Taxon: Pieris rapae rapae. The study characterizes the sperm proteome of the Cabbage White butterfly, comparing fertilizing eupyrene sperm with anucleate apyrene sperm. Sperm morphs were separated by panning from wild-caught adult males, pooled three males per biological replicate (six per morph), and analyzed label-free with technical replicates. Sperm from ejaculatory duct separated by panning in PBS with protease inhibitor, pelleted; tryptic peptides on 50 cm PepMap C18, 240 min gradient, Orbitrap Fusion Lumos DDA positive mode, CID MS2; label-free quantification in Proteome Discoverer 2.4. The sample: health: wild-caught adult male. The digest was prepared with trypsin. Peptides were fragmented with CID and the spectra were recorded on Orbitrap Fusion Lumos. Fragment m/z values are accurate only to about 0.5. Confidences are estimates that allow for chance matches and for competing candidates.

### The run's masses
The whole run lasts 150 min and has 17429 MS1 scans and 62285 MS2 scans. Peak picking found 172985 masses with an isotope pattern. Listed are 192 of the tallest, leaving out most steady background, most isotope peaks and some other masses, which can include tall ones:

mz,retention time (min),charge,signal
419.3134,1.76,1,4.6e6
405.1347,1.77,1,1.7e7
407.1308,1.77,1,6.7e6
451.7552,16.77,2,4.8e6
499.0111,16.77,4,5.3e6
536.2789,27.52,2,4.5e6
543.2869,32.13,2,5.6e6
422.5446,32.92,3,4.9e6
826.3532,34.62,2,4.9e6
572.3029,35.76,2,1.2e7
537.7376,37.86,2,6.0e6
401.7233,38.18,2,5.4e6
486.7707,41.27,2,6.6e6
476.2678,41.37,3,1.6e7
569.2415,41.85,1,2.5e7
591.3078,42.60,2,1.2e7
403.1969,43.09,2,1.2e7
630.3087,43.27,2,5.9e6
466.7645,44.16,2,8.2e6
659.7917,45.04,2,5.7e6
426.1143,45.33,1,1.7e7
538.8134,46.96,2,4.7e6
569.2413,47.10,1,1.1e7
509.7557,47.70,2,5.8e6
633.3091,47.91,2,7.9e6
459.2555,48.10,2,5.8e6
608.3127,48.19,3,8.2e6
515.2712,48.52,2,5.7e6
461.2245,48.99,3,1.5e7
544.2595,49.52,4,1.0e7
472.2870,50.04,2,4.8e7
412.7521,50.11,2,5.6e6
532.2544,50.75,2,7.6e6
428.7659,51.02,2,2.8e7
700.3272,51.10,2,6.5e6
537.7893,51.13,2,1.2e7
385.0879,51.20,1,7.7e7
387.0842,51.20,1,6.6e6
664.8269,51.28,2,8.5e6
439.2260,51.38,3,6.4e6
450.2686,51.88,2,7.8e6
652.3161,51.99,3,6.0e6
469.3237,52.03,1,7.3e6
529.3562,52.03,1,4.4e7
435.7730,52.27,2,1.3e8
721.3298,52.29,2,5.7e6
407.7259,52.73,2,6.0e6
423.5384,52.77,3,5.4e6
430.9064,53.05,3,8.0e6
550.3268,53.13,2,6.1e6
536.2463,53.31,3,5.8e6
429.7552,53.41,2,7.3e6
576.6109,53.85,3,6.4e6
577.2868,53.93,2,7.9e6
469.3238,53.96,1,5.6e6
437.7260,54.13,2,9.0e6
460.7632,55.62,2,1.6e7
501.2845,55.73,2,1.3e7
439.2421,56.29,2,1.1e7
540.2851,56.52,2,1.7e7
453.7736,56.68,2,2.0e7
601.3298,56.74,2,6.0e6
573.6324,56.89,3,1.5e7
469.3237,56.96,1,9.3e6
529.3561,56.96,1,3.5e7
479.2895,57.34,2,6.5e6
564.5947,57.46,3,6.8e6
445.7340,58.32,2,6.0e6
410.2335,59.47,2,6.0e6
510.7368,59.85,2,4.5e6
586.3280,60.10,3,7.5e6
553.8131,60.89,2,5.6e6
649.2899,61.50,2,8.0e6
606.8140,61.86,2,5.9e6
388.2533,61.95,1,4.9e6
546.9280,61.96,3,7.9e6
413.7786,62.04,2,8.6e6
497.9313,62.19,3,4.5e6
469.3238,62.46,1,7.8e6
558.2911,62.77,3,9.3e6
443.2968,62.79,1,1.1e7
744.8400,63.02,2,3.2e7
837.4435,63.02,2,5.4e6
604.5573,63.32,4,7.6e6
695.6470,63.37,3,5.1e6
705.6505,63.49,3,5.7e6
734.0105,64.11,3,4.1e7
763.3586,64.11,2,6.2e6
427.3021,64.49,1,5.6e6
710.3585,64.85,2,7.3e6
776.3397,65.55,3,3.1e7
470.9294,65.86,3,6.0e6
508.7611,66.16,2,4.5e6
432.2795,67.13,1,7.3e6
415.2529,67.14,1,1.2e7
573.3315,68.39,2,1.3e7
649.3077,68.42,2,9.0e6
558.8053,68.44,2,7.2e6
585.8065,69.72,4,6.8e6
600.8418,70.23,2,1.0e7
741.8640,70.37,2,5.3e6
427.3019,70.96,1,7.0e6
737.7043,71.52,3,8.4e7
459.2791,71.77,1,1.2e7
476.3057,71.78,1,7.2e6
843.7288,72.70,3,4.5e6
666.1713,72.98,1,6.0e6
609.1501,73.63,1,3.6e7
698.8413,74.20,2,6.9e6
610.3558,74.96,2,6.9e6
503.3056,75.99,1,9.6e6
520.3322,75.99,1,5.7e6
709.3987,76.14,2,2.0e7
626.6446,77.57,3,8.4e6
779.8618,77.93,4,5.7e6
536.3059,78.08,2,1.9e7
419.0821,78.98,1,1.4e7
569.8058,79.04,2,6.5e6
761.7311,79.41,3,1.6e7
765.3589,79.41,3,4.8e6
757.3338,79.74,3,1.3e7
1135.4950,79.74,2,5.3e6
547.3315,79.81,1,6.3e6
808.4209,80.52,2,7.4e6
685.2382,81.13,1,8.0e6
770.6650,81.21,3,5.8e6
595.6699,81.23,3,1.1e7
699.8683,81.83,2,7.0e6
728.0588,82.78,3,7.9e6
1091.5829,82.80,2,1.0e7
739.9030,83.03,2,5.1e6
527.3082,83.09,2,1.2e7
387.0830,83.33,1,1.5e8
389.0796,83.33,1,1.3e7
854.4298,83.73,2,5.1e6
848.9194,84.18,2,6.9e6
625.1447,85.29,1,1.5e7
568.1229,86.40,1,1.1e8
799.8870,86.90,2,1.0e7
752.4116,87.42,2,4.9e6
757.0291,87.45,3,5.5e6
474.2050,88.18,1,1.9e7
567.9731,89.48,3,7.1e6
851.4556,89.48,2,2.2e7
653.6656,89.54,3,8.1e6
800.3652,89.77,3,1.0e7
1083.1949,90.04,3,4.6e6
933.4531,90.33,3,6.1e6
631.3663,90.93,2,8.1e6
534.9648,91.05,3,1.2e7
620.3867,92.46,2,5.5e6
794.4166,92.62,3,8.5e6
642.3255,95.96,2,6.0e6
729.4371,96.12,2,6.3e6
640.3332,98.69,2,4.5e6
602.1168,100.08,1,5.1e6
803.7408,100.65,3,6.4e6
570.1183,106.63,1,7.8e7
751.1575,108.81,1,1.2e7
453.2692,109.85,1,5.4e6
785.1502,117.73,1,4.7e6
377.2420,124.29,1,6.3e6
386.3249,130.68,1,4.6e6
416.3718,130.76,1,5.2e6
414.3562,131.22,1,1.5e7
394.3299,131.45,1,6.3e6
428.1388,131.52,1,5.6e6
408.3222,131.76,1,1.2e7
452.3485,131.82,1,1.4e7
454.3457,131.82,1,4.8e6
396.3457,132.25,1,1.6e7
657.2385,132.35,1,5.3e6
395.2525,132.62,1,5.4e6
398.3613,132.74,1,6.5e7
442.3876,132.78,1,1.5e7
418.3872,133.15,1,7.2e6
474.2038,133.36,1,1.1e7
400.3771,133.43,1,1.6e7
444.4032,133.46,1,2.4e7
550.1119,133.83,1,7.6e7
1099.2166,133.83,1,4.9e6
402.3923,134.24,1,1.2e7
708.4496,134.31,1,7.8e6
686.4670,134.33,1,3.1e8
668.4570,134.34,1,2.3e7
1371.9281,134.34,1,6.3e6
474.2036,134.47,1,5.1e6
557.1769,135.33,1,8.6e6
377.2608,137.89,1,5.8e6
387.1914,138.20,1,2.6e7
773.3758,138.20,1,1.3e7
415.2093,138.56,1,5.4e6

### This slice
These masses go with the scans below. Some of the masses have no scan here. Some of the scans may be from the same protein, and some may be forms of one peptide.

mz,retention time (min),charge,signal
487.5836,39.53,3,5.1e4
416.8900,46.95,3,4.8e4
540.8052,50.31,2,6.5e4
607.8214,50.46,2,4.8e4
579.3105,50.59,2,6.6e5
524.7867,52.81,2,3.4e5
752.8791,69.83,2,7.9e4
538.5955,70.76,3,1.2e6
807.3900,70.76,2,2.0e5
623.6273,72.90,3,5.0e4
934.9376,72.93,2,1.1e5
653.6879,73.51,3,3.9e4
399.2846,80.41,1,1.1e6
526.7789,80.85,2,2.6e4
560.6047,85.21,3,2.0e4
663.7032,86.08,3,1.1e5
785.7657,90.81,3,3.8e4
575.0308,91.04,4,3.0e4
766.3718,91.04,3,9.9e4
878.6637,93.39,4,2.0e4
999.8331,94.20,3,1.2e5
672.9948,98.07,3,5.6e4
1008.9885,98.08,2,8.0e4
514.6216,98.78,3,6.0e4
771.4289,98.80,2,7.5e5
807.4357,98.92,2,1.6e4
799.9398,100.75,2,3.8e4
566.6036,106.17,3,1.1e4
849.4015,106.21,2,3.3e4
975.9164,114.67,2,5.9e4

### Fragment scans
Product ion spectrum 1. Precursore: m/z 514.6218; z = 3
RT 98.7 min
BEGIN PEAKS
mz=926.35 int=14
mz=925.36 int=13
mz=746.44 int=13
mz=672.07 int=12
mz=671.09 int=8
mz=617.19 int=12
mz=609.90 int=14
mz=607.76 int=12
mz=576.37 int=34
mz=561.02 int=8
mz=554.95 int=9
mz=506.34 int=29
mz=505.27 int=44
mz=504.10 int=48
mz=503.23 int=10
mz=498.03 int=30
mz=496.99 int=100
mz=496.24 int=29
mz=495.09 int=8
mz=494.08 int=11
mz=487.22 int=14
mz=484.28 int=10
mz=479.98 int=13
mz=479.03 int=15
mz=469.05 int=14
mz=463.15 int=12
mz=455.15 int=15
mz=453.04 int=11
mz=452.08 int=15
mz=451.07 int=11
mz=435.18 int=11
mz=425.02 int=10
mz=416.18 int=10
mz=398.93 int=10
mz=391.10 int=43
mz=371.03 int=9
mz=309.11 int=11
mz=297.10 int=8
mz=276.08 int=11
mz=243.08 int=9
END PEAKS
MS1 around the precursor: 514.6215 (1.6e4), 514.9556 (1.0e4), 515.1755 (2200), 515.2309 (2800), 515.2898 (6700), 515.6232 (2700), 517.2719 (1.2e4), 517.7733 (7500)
ID: LDVINLQEILDTR
Confidence in the match: high, 99%
Close rivals: none in contention
Ion assignments:
y4: 504.10
y3: 391.10
b10++: 576.37
y4-NH3: 487.22
y6: 746.44
b8: 925.36
y5: 617.19
b8++: 463.15
y10++: 607.76
y2: 276.08
y8++: 494.08
y5++: 309.11
b7++: 398.93

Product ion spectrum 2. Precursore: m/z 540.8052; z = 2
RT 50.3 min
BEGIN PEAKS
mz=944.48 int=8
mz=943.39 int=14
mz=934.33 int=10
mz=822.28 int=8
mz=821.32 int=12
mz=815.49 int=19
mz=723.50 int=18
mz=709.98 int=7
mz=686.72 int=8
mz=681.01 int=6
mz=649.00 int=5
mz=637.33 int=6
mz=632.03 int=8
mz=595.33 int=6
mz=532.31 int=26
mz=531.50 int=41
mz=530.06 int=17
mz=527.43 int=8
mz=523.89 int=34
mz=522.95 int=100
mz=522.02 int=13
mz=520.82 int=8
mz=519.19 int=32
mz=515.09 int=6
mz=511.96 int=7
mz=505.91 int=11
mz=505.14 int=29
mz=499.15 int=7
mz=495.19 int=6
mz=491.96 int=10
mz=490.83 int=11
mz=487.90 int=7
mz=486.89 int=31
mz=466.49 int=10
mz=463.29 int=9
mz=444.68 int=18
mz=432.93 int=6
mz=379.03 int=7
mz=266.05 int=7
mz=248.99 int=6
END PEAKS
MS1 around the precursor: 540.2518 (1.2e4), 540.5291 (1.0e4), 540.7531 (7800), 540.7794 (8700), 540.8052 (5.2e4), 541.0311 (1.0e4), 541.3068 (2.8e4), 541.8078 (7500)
ID: HQEELLALK
Confidence in the match: high, 99%
Close rivals: none in contention
Ion assignments:
parent-H2O++: 531.50
y7: 815.49
y8: 943.39
b7: 821.32
b8: 934.33
y8-H2O++: 463.29
y8 isotope: 944.48
b2: 266.05
b5: 637.33
b2-NH3: 248.99

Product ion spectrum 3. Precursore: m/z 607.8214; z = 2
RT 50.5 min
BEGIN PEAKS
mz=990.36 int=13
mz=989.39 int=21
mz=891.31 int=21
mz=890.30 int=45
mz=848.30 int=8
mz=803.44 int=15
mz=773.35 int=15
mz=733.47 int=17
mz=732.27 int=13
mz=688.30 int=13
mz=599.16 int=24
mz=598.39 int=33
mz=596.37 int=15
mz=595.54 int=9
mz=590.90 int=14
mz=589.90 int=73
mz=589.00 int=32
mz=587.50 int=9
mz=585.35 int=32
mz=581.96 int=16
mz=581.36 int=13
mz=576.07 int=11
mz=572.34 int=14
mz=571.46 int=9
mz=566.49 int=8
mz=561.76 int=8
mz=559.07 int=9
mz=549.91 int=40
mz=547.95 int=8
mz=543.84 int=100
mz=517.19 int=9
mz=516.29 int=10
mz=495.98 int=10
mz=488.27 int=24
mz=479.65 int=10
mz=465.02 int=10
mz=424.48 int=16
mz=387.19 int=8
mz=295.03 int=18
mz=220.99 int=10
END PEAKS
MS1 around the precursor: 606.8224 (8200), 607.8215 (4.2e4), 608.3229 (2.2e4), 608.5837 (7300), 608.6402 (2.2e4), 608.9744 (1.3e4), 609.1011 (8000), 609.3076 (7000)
ID: [Carbamidomethyl]-APVSAEDTLVR
Confidence in the match: medium, 65%
Close rivals: none in contention
Ion assignments:
y10++: 543.84
y8: 890.30
parent-H2O++: 598.39
y4: 488.27
y8 isotope: 891.31
y9: 989.39
y7: 803.44
y9 isotope: 990.36
y6: 732.27
y3: 387.19

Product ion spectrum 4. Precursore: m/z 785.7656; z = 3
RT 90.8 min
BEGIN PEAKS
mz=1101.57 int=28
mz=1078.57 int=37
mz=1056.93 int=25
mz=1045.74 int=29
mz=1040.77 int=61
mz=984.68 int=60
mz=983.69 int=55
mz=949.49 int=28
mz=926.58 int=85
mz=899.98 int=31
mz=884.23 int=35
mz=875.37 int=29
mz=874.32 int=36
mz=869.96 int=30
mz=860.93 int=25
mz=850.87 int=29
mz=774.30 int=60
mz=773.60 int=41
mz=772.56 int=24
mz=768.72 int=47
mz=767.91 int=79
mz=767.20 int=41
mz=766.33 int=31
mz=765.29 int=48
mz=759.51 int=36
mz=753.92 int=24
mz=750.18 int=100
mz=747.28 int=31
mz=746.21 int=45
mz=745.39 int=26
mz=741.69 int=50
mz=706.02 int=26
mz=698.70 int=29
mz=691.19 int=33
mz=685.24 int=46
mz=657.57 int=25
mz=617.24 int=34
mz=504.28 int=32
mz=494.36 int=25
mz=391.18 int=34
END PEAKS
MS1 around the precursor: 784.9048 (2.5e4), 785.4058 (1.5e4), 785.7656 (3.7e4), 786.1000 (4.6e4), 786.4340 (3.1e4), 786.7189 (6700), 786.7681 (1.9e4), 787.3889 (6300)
Compared with scan 1, this peptide measures about 813.43 Da heavier. The peaks in common include scan 1's y3, y4, y5, y6 and y8++. Shifted by that mass, divided by the ion's charge: scan 1's b8++ to 869.96 (b16++ here).
ID: ISSTPATRLDVINLQEILDTR
Confidence in the match: high, 99%
Close rivals: none in contention
Ion assignments:
b17++: 926.58
b19++: 1040.77
b14++: 741.69
b13++: 685.24
y6: 746.21
y19++: 1078.57
y7: 874.32
y5: 617.24
y3: 391.18
y4: 504.28
y15++: 899.98
b16++: 869.96
y9: 1101.57
y12-H2O++: 706.02
b16-H2O++: 860.93
y8++: 494.36
y11++: 657.57

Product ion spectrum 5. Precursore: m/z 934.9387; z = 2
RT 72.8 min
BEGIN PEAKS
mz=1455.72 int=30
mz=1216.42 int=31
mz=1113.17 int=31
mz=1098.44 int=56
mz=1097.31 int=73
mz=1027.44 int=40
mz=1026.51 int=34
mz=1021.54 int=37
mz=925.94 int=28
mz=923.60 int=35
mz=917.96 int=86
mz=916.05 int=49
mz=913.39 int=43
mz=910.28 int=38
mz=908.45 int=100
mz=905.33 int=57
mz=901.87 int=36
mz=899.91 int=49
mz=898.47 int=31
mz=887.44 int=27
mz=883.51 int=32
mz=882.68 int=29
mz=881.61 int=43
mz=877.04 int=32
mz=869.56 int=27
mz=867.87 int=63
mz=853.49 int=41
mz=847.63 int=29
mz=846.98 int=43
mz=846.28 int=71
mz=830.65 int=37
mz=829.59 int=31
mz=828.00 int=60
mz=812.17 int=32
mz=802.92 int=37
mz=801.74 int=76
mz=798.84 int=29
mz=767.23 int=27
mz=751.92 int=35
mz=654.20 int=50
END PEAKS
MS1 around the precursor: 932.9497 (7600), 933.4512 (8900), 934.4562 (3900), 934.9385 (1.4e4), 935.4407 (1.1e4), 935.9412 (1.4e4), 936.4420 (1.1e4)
ID: VDAQDDGAAC[Carbamidomethyl]VLTFTSAK
Confidence in the match: fairly high, 90%
Close rivals: none in contention
Ion assignments:
y10: 1097.31
y16++: 828.00
y10 isotope: 1098.44
y6: 654.20
y9: 1026.51
y14: 1455.72
parent-H2O++: 925.94
y7: 767.23

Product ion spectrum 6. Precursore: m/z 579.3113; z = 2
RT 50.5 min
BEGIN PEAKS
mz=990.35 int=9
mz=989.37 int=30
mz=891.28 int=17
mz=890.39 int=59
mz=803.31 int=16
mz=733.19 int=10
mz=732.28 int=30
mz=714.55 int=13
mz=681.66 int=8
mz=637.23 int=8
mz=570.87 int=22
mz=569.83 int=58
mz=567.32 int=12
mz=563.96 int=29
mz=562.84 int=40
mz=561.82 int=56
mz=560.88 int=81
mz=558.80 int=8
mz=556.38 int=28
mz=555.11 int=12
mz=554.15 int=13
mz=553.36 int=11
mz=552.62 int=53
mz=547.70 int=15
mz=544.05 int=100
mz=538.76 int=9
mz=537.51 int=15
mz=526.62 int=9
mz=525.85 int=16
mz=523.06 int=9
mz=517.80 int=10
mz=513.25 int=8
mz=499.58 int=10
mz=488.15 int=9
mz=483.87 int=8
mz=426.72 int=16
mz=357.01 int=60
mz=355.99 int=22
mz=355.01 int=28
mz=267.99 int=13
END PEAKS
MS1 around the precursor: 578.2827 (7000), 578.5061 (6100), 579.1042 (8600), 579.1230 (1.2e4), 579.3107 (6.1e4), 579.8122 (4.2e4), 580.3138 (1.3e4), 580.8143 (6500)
ID: APVSAEDTLVR
Confidence in the match: high, 99%
Close rivals: none in contention
Ion assignments:
y10++: 544.05
y8: 890.39
parent-H2O++: 569.83
y9: 989.37
y6: 732.28
b4: 355.01
y8 isotope: 891.28
y7: 803.31
b3: 267.99
y6 isotope: 733.19
y4: 488.15
y9 isotope: 990.35

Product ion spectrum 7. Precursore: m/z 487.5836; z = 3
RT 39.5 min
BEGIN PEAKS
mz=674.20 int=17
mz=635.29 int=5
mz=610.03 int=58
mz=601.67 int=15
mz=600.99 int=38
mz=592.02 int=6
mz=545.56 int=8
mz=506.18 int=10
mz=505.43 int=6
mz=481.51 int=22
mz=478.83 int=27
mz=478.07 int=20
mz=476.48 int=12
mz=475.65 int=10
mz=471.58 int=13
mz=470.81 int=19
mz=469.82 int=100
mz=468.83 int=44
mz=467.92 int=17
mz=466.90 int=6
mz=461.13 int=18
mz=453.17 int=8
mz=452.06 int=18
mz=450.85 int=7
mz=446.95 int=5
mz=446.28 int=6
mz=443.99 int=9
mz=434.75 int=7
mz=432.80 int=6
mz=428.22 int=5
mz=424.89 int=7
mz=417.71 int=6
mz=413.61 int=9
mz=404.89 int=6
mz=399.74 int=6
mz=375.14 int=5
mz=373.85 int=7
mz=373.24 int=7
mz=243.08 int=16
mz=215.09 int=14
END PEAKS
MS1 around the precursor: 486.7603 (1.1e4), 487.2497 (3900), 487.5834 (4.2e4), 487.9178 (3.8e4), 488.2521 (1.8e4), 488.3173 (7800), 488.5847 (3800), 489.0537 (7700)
ID: LEQKEPTEMTVR
Confidence in the match: high, 99%
Close rivals: none in contention
Ion assignments:
y10++: 610.03
y10-H2O++: 600.99
y11++: 674.20
b2: 243.08
a2: 215.09
y4: 506.18
b7++: 413.61
y5: 635.29
y3: 375.14

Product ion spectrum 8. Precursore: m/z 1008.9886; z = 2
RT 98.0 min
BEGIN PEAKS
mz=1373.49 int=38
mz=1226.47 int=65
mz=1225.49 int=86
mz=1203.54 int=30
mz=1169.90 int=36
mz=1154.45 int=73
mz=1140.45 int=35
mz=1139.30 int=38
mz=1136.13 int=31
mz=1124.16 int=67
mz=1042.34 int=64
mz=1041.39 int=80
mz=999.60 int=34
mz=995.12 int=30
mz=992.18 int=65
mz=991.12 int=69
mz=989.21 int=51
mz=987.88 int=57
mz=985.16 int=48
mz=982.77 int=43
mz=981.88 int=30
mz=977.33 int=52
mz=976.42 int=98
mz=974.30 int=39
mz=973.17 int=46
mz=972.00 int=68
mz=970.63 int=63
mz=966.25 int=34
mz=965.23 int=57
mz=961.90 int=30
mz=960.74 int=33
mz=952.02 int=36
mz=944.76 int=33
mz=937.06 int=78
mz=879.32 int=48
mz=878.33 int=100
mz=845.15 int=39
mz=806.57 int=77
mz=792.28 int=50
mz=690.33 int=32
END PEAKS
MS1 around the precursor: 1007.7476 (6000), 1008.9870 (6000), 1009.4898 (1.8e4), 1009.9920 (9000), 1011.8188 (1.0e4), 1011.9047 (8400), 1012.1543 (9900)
ID: FEEPAAFAIYGMDVTSLR
Confidence in the match: fairly high, 90%
Close rivals: none in contention
Ion assignments:
y8: 878.33
b9: 976.42
y11: 1225.49
y9: 1041.39
y10: 1154.45
y11 isotope: 1226.47
y9 isotope: 1042.34
b9 isotope: 977.33
b7: 792.28
y8 isotope: 879.32
y6: 690.33

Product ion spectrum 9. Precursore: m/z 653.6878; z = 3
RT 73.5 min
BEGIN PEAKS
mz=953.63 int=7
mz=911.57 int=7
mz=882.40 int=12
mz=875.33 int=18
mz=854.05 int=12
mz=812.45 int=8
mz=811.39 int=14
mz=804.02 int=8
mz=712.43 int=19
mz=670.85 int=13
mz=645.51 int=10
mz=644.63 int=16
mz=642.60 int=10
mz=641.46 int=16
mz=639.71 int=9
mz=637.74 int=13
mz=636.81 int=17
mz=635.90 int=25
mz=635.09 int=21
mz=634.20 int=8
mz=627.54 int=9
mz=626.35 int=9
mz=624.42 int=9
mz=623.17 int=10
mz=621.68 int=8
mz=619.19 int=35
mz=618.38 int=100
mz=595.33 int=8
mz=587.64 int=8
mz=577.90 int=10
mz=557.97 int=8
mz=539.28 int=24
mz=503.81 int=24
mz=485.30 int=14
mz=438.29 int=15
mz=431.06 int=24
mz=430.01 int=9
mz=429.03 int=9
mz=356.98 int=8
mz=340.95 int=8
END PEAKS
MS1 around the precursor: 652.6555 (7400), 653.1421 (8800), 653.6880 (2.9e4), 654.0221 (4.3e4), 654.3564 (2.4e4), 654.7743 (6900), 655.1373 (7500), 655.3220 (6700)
ID: HDFQLYAMAAVVQPIKK
Confidence in the match: high, 99%
Close rivals: none in contention
Ion assignments:
b9++: 539.28
b8++: 503.81
y6: 712.43
b7: 875.33
b7++: 438.29
y4: 485.30
y7: 811.39
y15++: 854.05
y8: 882.40
b5-H2O: 623.17
y7 isotope: 812.45
y5-H2O: 595.33
y6++: 356.98
y9: 953.63
y16++: 911.57

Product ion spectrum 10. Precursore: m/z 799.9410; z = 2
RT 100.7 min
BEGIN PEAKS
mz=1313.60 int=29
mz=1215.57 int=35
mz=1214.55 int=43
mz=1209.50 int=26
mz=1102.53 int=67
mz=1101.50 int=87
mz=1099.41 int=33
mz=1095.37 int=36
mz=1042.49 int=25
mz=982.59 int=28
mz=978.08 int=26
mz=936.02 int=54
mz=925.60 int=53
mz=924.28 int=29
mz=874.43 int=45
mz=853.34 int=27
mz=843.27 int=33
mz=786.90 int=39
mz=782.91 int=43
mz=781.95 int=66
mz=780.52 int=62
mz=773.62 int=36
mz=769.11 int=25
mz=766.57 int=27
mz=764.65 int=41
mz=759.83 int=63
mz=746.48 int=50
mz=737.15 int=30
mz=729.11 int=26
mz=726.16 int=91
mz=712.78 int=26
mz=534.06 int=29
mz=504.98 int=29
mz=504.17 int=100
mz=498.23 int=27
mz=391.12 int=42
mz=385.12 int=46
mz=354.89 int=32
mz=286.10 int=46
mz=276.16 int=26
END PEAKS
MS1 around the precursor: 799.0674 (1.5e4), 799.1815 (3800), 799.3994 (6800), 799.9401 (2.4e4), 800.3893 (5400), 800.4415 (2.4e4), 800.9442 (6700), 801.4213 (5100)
Against scan 1, the neutral mass is about 57.02 Da heavier. Shared peaks include that scan's y2, y3, y4 and y6. Moved by the same mass: that scan's b8 to 982.59.
ID: [Carbamidomethyl]-LDVINLQEILDTR
Confidence in the match: medium, 75%
Close rivals: none in contention
Ion assignments:
y4: 504.17
y9: 1101.50
y9 isotope: 1102.53
y6: 746.48
b3: 385.12
b2: 286.10
y7: 874.43
y10: 1214.55
y3: 391.12
y10 isotope: 1215.57
y11: 1313.60
y4 isotope: 504.98
b8: 982.59
b4: 498.23
b7: 853.34
y2: 276.16

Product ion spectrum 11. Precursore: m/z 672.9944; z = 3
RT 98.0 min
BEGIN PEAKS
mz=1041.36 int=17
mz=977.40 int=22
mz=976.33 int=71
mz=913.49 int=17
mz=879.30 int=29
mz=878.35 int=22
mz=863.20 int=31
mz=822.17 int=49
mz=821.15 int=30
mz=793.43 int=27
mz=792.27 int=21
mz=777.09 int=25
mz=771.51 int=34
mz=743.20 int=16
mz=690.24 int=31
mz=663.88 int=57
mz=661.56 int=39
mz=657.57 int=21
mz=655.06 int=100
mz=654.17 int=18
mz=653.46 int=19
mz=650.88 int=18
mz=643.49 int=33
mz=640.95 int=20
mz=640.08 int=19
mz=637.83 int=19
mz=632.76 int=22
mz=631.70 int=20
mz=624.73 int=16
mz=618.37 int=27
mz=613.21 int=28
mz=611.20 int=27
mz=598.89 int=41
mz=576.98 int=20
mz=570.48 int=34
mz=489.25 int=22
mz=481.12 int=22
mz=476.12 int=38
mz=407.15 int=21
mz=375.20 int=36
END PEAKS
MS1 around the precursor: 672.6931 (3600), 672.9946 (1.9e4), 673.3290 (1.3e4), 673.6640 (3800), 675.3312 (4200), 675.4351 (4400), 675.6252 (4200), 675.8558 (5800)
Same neutral mass as scan 8, in a different charge state and at about the same time. Recurring here: that scan's b7, b9, y6, y8 and y9.
ID: FEEPAAFAIYGMDVTSLR
Confidence in the match: fairly high, 90%
Close rivals: none in contention
Ion assignments:
b9: 976.33
b15++: 822.17
b11++: 598.89
y4: 476.12
y3: 375.20
b14++: 771.51
b10++: 570.48
y6: 690.24
b8: 863.20
y7: 821.15
y11++: 613.21
y8: 878.35
b9 isotope: 977.40
b7: 792.27
y9: 1041.36

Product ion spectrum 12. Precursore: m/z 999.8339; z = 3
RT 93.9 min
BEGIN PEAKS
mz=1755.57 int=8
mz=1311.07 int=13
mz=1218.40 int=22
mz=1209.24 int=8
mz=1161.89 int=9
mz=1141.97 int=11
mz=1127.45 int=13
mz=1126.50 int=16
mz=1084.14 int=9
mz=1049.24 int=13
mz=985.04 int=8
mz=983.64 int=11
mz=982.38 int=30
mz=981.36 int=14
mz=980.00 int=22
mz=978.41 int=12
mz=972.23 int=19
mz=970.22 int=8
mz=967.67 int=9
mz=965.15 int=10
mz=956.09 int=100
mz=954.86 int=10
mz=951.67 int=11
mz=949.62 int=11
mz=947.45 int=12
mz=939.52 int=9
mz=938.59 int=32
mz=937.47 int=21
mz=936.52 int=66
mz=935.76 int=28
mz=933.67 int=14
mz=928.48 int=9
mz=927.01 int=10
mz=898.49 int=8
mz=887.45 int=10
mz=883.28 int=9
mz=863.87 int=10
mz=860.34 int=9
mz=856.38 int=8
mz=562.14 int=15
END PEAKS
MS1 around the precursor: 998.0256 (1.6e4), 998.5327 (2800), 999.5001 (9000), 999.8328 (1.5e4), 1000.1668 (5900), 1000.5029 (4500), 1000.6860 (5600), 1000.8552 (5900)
ID: ETEEILNAILPPKEWEEDGQIWTQK via the M+1 peak
Confidence in the match: fairly high, 90%
Close rivals: none in contention
Ion assignments:
y15++: 935.76
b21++: 1218.40
b10: 1126.50
y4: 562.14
b10 isotope: 1127.45
y17++: 1049.24
b22++: 1311.07
b16++: 947.45
y19++: 1141.97
y16-H2O++: 983.64
y15-H2O++: 927.01
y14++: 887.45
b20++: 1161.89
y7: 860.34
b8-NH3: 883.28
b21-H2O++: 1209.24

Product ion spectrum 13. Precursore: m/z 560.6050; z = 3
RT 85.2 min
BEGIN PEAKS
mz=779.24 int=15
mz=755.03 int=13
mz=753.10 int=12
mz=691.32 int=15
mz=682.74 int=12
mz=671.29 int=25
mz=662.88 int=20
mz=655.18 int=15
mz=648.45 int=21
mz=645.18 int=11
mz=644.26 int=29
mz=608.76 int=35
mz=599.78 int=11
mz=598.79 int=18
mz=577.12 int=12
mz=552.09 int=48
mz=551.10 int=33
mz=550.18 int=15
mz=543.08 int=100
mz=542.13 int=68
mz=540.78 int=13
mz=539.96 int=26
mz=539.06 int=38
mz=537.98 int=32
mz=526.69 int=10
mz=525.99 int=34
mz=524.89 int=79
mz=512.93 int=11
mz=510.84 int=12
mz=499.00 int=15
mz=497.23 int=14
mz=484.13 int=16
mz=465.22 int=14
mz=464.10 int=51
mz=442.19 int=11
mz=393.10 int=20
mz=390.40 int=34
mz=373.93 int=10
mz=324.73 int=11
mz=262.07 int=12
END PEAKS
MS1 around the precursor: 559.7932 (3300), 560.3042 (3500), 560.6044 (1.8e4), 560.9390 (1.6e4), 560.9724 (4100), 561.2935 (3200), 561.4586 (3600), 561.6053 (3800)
ID: GNQALAC[Carbamidomethyl]SVMAIAMSR
Confidence in the match: high, 99%
Close rivals: none in contention
Ion assignments:
b11-H2O++: 543.08
y4: 464.10
b11++: 552.09
b12++: 608.76
y7++: 390.40
b13++: 644.26
y3: 393.10
y11++: 598.79
b5: 484.13
y7: 779.24
y12++: 655.18
y4 isotope: 465.22
y14++: 755.03
y2: 262.07
y5: 577.12
y6++: 324.73
b9-H2O++: 442.19

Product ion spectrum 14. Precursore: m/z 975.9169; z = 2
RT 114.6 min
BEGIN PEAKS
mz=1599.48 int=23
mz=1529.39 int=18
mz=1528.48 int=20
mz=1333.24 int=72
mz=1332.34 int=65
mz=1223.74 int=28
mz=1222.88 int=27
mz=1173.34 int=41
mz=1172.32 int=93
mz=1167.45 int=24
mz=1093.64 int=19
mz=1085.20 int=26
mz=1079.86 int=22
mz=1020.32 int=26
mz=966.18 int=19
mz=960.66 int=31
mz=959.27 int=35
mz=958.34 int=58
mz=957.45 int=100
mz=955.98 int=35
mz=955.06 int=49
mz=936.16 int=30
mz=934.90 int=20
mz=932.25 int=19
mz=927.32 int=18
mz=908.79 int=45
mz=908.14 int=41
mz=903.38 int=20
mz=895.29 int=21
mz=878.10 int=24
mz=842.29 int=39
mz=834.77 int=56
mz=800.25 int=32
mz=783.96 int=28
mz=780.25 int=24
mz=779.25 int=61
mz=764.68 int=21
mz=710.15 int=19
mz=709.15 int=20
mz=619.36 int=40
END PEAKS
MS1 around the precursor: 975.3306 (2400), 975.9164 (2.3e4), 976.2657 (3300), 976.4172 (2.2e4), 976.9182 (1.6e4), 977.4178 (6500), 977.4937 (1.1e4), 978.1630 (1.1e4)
ID: C[Carbamidomethyl]GC[Carbamidomethyl]GYWFQLC[Carbamidomethyl]PVASFV
Confidence in the match: fairly high, 90%
Close rivals: none in contention
Ion assignments:
b9: 1172.32
b10: 1332.34
y7: 779.25
b9 isotope: 1173.34
y6: 619.36
y9: 1020.32
y10: 1167.45
y7 isotope: 780.25
b13: 1599.48
b12: 1528.48
b12 isotope: 1529.39

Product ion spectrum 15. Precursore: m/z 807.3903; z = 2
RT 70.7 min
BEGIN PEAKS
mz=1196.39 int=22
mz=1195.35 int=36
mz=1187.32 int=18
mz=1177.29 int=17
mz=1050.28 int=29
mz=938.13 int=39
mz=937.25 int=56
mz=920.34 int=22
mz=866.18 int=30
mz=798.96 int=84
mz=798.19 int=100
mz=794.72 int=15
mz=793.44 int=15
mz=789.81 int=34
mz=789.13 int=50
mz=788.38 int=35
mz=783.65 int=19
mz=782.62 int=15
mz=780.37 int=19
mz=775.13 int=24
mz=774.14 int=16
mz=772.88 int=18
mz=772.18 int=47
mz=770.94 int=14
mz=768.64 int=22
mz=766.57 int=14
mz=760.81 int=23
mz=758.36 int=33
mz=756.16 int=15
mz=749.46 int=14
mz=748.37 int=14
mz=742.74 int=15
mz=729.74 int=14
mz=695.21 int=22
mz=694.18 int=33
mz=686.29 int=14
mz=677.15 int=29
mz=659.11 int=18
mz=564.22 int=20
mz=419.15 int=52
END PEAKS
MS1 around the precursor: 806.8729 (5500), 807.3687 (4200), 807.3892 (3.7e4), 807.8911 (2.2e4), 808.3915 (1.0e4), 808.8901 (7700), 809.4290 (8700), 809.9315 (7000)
ID: EILAHLAGDC[Carbamidomethyl]DPFR
Confidence in the match: high, 99%
Close rivals: none in contention
Ion assignments:
parent-H2O++: 798.19
y8: 937.25
y3: 419.15
y8 isotope: 938.13
b11: 1195.35
y5: 694.18
y7: 866.18
y9: 1050.28
b11 isotope: 1196.39
b9: 920.34
b5: 564.22
y10: 1187.32
y13++: 742.74
b7: 748.37
y12++: 686.29

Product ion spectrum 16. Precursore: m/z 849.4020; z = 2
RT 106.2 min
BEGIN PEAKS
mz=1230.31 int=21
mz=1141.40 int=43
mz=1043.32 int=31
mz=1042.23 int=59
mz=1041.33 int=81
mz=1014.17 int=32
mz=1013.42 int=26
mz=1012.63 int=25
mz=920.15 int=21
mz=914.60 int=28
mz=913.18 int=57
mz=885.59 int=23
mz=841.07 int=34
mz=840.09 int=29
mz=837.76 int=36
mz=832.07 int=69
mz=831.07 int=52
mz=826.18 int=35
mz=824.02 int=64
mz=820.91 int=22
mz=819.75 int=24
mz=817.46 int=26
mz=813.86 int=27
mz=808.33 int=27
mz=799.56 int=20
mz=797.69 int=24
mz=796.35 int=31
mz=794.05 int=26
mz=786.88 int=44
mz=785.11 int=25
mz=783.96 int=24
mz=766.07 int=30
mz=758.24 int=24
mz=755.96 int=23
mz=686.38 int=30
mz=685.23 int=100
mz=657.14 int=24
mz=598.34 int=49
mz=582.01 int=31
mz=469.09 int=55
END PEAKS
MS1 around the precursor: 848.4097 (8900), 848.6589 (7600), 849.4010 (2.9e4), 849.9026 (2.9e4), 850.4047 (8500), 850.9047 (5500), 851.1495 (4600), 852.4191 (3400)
ID: VDDDLVEQVSEFFR
Confidence in the match: fairly high, 90%
Close rivals: none in contention
Ion assignments:
y5: 685.23
y8: 1041.33
y8 isotope: 1042.23
y3: 469.09
y4: 598.34
y5 isotope: 686.38
parent-H2O++: 840.09
b9: 1013.42
a7: 758.24
b6: 657.14

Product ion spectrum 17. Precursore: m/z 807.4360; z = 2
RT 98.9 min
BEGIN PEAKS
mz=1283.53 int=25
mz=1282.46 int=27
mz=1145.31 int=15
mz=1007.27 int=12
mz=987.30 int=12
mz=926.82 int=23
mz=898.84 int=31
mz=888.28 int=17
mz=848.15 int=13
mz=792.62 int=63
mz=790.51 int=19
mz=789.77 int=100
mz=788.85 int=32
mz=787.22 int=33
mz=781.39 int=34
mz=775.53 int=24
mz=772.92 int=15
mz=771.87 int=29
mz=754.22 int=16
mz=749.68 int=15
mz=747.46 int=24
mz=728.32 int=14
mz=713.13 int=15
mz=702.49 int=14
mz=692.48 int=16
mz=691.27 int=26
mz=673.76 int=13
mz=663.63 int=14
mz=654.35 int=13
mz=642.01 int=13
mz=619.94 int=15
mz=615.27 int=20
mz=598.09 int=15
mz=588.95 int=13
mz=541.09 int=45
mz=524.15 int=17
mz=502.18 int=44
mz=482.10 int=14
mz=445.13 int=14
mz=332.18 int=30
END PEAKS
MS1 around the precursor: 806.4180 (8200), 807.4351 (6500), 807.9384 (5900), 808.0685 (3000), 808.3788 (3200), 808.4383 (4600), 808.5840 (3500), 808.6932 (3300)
ID: [Acetyl]-SNIQLQC[Carbamidomethyl]LLGIQGK
Confidence in the match: fairly high, 90%
Close rivals: none in contention
Ion assignments:
y5: 502.18
y3: 332.18
b11: 1282.46
b11 isotope: 1283.53
y6: 615.27
y8: 888.28
b5: 598.09
y7: 728.32
y4: 445.13

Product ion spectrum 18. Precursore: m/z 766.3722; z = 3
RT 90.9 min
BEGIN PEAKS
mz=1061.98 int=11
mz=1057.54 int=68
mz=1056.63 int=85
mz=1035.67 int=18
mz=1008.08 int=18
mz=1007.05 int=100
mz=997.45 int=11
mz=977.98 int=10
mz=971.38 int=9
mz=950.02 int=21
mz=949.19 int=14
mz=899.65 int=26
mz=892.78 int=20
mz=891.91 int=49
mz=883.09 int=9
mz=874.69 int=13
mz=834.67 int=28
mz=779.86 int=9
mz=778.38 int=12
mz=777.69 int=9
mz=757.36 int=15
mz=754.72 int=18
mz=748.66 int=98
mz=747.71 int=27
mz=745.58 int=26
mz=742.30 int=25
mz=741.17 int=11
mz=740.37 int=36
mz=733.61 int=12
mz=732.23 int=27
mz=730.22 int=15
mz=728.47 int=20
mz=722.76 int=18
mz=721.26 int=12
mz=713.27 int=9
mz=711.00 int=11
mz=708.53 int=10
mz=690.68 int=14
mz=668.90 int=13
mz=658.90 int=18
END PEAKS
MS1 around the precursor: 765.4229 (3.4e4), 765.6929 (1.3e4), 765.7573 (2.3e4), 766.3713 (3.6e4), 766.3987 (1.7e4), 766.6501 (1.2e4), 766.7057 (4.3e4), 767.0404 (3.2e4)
ID: GKVDDDLVEQVSEFFREER
Confidence in the match: high, 99%
Close rivals: none in contention
Ion assignments:
y16++: 1007.05
y17++: 1056.63
y14++: 891.91
y13++: 834.67
y11++: 728.47
b17++: 997.45
b18++: 1061.98
b9: 971.38

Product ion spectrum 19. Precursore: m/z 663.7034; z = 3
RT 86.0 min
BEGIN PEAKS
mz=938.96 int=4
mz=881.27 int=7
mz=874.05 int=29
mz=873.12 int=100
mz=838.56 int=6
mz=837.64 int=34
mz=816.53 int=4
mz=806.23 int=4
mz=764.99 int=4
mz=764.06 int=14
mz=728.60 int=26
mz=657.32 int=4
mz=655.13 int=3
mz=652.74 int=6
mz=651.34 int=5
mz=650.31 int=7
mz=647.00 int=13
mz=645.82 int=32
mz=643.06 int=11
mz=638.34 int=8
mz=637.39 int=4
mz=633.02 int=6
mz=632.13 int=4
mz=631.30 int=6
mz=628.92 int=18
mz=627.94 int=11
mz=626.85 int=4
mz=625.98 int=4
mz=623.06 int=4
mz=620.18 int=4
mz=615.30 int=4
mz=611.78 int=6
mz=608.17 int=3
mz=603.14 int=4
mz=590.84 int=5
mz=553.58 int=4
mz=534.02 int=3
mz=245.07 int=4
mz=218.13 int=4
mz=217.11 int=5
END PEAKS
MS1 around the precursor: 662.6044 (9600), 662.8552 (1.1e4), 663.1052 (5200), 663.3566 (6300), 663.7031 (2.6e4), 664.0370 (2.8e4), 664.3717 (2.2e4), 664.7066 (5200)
ID: LMAFAYLQNIPVVERPK
Confidence in the match: high, 99%
Close rivals: none in contention
Ion assignments:
y15++: 873.12
y14++: 837.64
y12++: 728.60
y13++: 764.06
y11-NH3++ or y11-H2O++: 638.34
a2: 217.11
b2: 245.07

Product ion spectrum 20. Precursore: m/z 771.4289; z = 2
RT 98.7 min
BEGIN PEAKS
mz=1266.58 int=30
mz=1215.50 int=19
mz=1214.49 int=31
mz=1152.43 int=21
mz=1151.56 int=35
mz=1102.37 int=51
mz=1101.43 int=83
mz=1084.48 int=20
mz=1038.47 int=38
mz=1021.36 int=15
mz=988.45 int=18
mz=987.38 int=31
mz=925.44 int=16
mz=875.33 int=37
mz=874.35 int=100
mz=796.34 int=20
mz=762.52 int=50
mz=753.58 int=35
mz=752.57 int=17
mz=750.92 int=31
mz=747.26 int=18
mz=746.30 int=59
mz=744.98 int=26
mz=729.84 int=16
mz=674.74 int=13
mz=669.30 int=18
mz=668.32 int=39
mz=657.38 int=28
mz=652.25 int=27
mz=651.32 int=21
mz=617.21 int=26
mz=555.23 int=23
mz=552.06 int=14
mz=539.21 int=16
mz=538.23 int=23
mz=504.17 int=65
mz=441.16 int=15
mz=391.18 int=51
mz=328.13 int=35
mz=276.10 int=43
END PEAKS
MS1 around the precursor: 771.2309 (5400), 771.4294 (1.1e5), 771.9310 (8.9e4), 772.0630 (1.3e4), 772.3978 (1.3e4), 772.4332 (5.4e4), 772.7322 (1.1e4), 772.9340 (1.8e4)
The same neutral mass as scan 1, in a different charge state and at about the same time. Recurring here: scan 1's b8, y2, y3, y4, y5 and y6.
ID: LDVINLQEILDTR
Confidence in the match: high, 99%
Close rivals: none in contention
Ion assignments:
y7: 874.35
y9: 1101.43
y4: 504.17
y6: 746.30
y9 isotope: 1102.37
y3: 391.18
parent-H2O++: 762.52
y2: 276.10
b6: 668.32
b9: 1038.47
y7 isotope: 875.33
b10: 1151.56
b3: 328.13
y10: 1214.49
y8: 987.38
b11: 1266.58
y11++: 657.38
y5: 617.21
b5: 555.23
b5-NH3: 538.23
b10 isotope: 1152.43
b6-NH3: 651.32
b7: 796.34
y9-NH3: 1084.48
y10 isotope: 1215.50
y6 isotope: 747.26
b6 isotope: 669.30
y8 isotope: 988.45
b8: 925.44
b4: 441.16
b9-NH3: 1021.36

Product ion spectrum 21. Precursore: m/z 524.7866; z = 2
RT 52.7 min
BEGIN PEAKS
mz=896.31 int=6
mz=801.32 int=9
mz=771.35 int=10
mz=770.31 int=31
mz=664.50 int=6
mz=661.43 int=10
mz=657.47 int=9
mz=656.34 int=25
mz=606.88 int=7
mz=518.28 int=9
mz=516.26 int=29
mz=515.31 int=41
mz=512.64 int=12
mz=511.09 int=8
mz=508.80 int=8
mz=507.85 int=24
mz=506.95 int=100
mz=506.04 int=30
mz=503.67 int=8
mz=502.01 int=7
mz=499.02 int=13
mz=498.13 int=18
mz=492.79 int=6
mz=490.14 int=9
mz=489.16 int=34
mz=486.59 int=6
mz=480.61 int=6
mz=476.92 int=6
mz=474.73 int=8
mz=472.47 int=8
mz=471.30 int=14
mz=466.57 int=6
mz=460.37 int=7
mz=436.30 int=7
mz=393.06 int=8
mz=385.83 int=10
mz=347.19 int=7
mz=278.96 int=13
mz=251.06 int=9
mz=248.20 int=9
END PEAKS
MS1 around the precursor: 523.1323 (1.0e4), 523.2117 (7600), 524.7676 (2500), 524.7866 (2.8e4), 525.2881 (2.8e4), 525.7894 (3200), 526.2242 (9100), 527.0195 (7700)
ID: YDNPVLVTK
Confidence in the match: high, 99%
Close rivals: none in contention
Ion assignments:
parent-H2O++: 515.31
y7: 770.31
y6: 656.34
b2: 278.96
y7++: 385.83
y7 isotope: 771.35
y6 isotope: 657.47
a2: 251.06
b4: 490.14
y2: 248.20
b7: 801.32
b3: 393.06
y4: 460.37
y3: 347.19

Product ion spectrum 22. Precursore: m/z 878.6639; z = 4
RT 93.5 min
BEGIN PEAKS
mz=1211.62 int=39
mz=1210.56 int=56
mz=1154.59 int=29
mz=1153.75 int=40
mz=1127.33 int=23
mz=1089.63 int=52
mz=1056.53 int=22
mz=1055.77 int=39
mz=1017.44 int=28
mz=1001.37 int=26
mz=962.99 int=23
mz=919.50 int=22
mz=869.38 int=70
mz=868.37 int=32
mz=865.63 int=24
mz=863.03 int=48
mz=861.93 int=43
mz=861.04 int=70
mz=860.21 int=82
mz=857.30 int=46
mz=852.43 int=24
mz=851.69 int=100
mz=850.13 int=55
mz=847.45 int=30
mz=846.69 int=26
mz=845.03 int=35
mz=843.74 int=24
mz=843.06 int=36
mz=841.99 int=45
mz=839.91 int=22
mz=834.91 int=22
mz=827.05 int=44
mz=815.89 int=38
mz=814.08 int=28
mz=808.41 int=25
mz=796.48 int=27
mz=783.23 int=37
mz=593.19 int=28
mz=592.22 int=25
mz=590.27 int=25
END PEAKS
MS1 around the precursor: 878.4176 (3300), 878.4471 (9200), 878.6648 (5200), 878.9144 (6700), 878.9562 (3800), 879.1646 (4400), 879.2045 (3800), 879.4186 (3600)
ID: WC[Carbamidomethyl]SSTLDQILESGDQLYQDSYLHFRPHSK via the M+1 peak
Confidence in the match: fairly high, 90%
Close rivals: none in contention
Ion assignments:
y20++: 1210.56
y18++: 1089.63
y27+++: 1055.77
y16++: 1017.44

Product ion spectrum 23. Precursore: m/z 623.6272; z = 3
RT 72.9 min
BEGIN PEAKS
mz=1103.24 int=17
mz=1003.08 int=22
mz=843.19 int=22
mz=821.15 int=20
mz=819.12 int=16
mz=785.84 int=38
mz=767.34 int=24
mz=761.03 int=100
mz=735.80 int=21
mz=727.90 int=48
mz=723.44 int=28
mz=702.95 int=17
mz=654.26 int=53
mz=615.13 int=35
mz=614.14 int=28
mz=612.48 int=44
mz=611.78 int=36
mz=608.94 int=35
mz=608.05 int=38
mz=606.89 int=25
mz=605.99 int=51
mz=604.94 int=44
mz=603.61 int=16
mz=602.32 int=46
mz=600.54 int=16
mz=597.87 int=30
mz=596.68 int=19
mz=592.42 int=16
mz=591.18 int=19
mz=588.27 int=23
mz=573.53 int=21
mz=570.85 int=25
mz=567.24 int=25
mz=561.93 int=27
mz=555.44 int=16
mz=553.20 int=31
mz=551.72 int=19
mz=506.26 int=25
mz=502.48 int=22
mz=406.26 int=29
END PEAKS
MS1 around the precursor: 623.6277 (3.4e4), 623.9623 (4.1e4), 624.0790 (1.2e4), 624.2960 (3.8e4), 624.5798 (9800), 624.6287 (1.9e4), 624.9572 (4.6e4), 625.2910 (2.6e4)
ID: VDAQDDGAAC[Carbamidomethyl]VLTFTSAK
Confidence in the match: fairly high, 90%
Close rivals: none in contention
Ion assignments:
y6: 654.26
b12++: 608.05
y5: 553.20
y4: 406.26
b14-H2O++: 723.44
y7: 767.34
b10++: 502.48
b9: 843.19
b11++: 551.72

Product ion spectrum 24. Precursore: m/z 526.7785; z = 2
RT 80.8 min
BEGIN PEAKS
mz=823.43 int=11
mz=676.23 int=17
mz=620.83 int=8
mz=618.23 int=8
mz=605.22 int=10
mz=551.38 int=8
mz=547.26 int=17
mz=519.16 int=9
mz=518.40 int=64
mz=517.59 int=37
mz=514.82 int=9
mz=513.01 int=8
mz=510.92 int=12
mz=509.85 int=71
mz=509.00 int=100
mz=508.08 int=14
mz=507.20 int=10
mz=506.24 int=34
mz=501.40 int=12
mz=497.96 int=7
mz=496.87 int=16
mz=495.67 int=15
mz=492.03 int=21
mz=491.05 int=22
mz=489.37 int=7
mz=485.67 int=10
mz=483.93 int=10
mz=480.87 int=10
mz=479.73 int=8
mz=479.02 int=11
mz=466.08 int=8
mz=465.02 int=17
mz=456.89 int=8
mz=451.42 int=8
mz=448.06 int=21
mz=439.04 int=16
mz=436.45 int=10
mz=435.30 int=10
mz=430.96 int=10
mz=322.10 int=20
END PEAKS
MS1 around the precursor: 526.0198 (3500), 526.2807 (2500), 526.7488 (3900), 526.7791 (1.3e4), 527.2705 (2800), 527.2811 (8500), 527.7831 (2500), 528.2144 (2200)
ID: [Carbamidomethyl]-GDFAVALFR
Confidence in the match: medium, 70%
Close rivals: none in contention
Ion assignments:
parent-H2O++: 517.59
y4: 506.24
b4: 448.06
y2: 322.10
y6: 676.23
b5: 547.26
y7: 823.43
y3: 435.30
y5: 605.22
y4 isotope: 507.20
b6: 618.23
y4-NH3: 489.37

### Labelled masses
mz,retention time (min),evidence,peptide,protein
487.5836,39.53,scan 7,LEQKEPTEMTVR,Uncharacterized protein (A0A9P0XEY5)
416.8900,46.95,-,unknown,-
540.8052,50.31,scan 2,HQEELLALK,"Inner dynein arm light chain, axonemal (A0A9P0T6J4)"
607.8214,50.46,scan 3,[Carbamidomethyl]-APVSAEDTLVR (uncertain),"Inner dynein arm light chain, axonemal (A0A9P0T6J4), if the peptide is right"
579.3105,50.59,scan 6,APVSAEDTLVR,"Inner dynein arm light chain, axonemal (A0A9P0T6J4)"
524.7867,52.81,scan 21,YDNPVLVTK,"Inner dynein arm light chain, axonemal (A0A9P0T6J4)"
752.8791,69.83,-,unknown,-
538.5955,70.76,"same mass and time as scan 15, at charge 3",EILAHLAGDC[Carbamidomethyl]DPFR,Cytochrome c oxidase polypeptide Vb (A0A9P0XAS2)
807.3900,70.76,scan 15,EILAHLAGDC[Carbamidomethyl]DPFR,Cytochrome c oxidase polypeptide Vb (A0A9P0XAS2)
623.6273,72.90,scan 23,VDAQDDGAAC[Carbamidomethyl]VLTFTSAK,Uncharacterized protein (A0A9P0XEY5)
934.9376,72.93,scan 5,VDAQDDGAAC[Carbamidomethyl]VLTFTSAK,Uncharacterized protein (A0A9P0XEY5)
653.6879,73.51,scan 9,HDFQLYAMAAVVQPIKK,Uncharacterized protein (A0A9P0XEY5)
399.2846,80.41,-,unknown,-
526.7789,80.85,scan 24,[Carbamidomethyl]-GDFAVALFR (uncertain),"Uncharacterized protein (A0A9P0XEY5), if the peptide is right"
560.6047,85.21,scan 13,GNQALAC[Carbamidomethyl]SVMAIAMSR,Uncharacterized protein (A0A9P0XEY5)
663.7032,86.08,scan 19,LMAFAYLQNIPVVERPK,Uncharacterized protein (A0A9P0XEY5)
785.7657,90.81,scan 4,ISSTPATRLDVINLQEILDTR,"Inner dynein arm light chain, axonemal (A0A9P0T6J4)"
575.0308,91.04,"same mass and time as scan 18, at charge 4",GKVDDDLVEQVSEFFREER,Uncharacterized protein (A0A9P0XEY5)
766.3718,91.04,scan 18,GKVDDDLVEQVSEFFREER,Uncharacterized protein (A0A9P0XEY5)
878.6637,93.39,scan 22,WC[Carbamidomethyl]SSTLDQILESGDQLYQDSYLHFRPHSK via the M+1 peak,Uncharacterized protein (A0A9P0XEY5)
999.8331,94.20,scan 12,ETEEILNAILPPKEWEEDGQIWTQK via the M+1 peak,"Inner dynein arm light chain, axonemal (A0A9P0T6J4)"
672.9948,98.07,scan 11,FEEPAAFAIYGMDVTSLR,Uncharacterized protein (A0A9P0XEY5)
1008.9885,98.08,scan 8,FEEPAAFAIYGMDVTSLR,Uncharacterized protein (A0A9P0XEY5)
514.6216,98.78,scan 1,LDVINLQEILDTR,"Inner dynein arm light chain, axonemal (A0A9P0T6J4)"
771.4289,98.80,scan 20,LDVINLQEILDTR,"Inner dynein arm light chain, axonemal (A0A9P0T6J4)"
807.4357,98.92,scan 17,[Acetyl]-SNIQLQC[Carbamidomethyl]LLGIQGK,Proteasome subunit beta (A0A9P0TSN4)
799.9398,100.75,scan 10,[Carbamidomethyl]-LDVINLQEILDTR (uncertain),"Inner dynein arm light chain, axonemal (A0A9P0T6J4), if the peptide is right"
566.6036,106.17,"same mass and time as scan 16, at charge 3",VDDDLVEQVSEFFR,Uncharacterized protein (A0A9P0XEY5)
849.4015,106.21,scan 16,VDDDLVEQVSEFFR,Uncharacterized protein (A0A9P0XEY5)
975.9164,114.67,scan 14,C[Carbamidomethyl]GC[Carbamidomethyl]GYWFQLC[Carbamidomethyl]PVASFV,Cytochrome c oxidase polypeptide Vb (A0A9P0XAS2)

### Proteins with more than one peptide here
- Scans 1, 2, 4, 6, 12, 20 and 21: 6 peptides of Inner dynein arm light chain, axonemal (PIBRA_LOCUS1989, A0A9P0T6J4, Pieris brassicae). These scans cover residues 5-24, 49-94 and 217-225 of its 243 residues. Scans 3 and 10 may belong here too.
- Scans 5, 7, 8, 9, 11, 13, 16, 18, 19, 22 and 23: 9 peptides of Uncharacterized protein (PIBRA_LOCUS8765, A0A9P0XEY5, Pieris brassicae). These scans cover residues 1676-1687, 1735-1786, 1886-1901, 1908-1936, 1966-1984 and 2089-2106 of its 2113 residues. Scan 24 may belong here too.
- Scans 14 and 15: 2 peptides of Cytochrome c oxidase polypeptide Vb (PIBRA_LOCUS4784, A0A9P0XAS2, Pieris brassicae). These scans cover residues 35-48 and 98-113 of its 113 residues.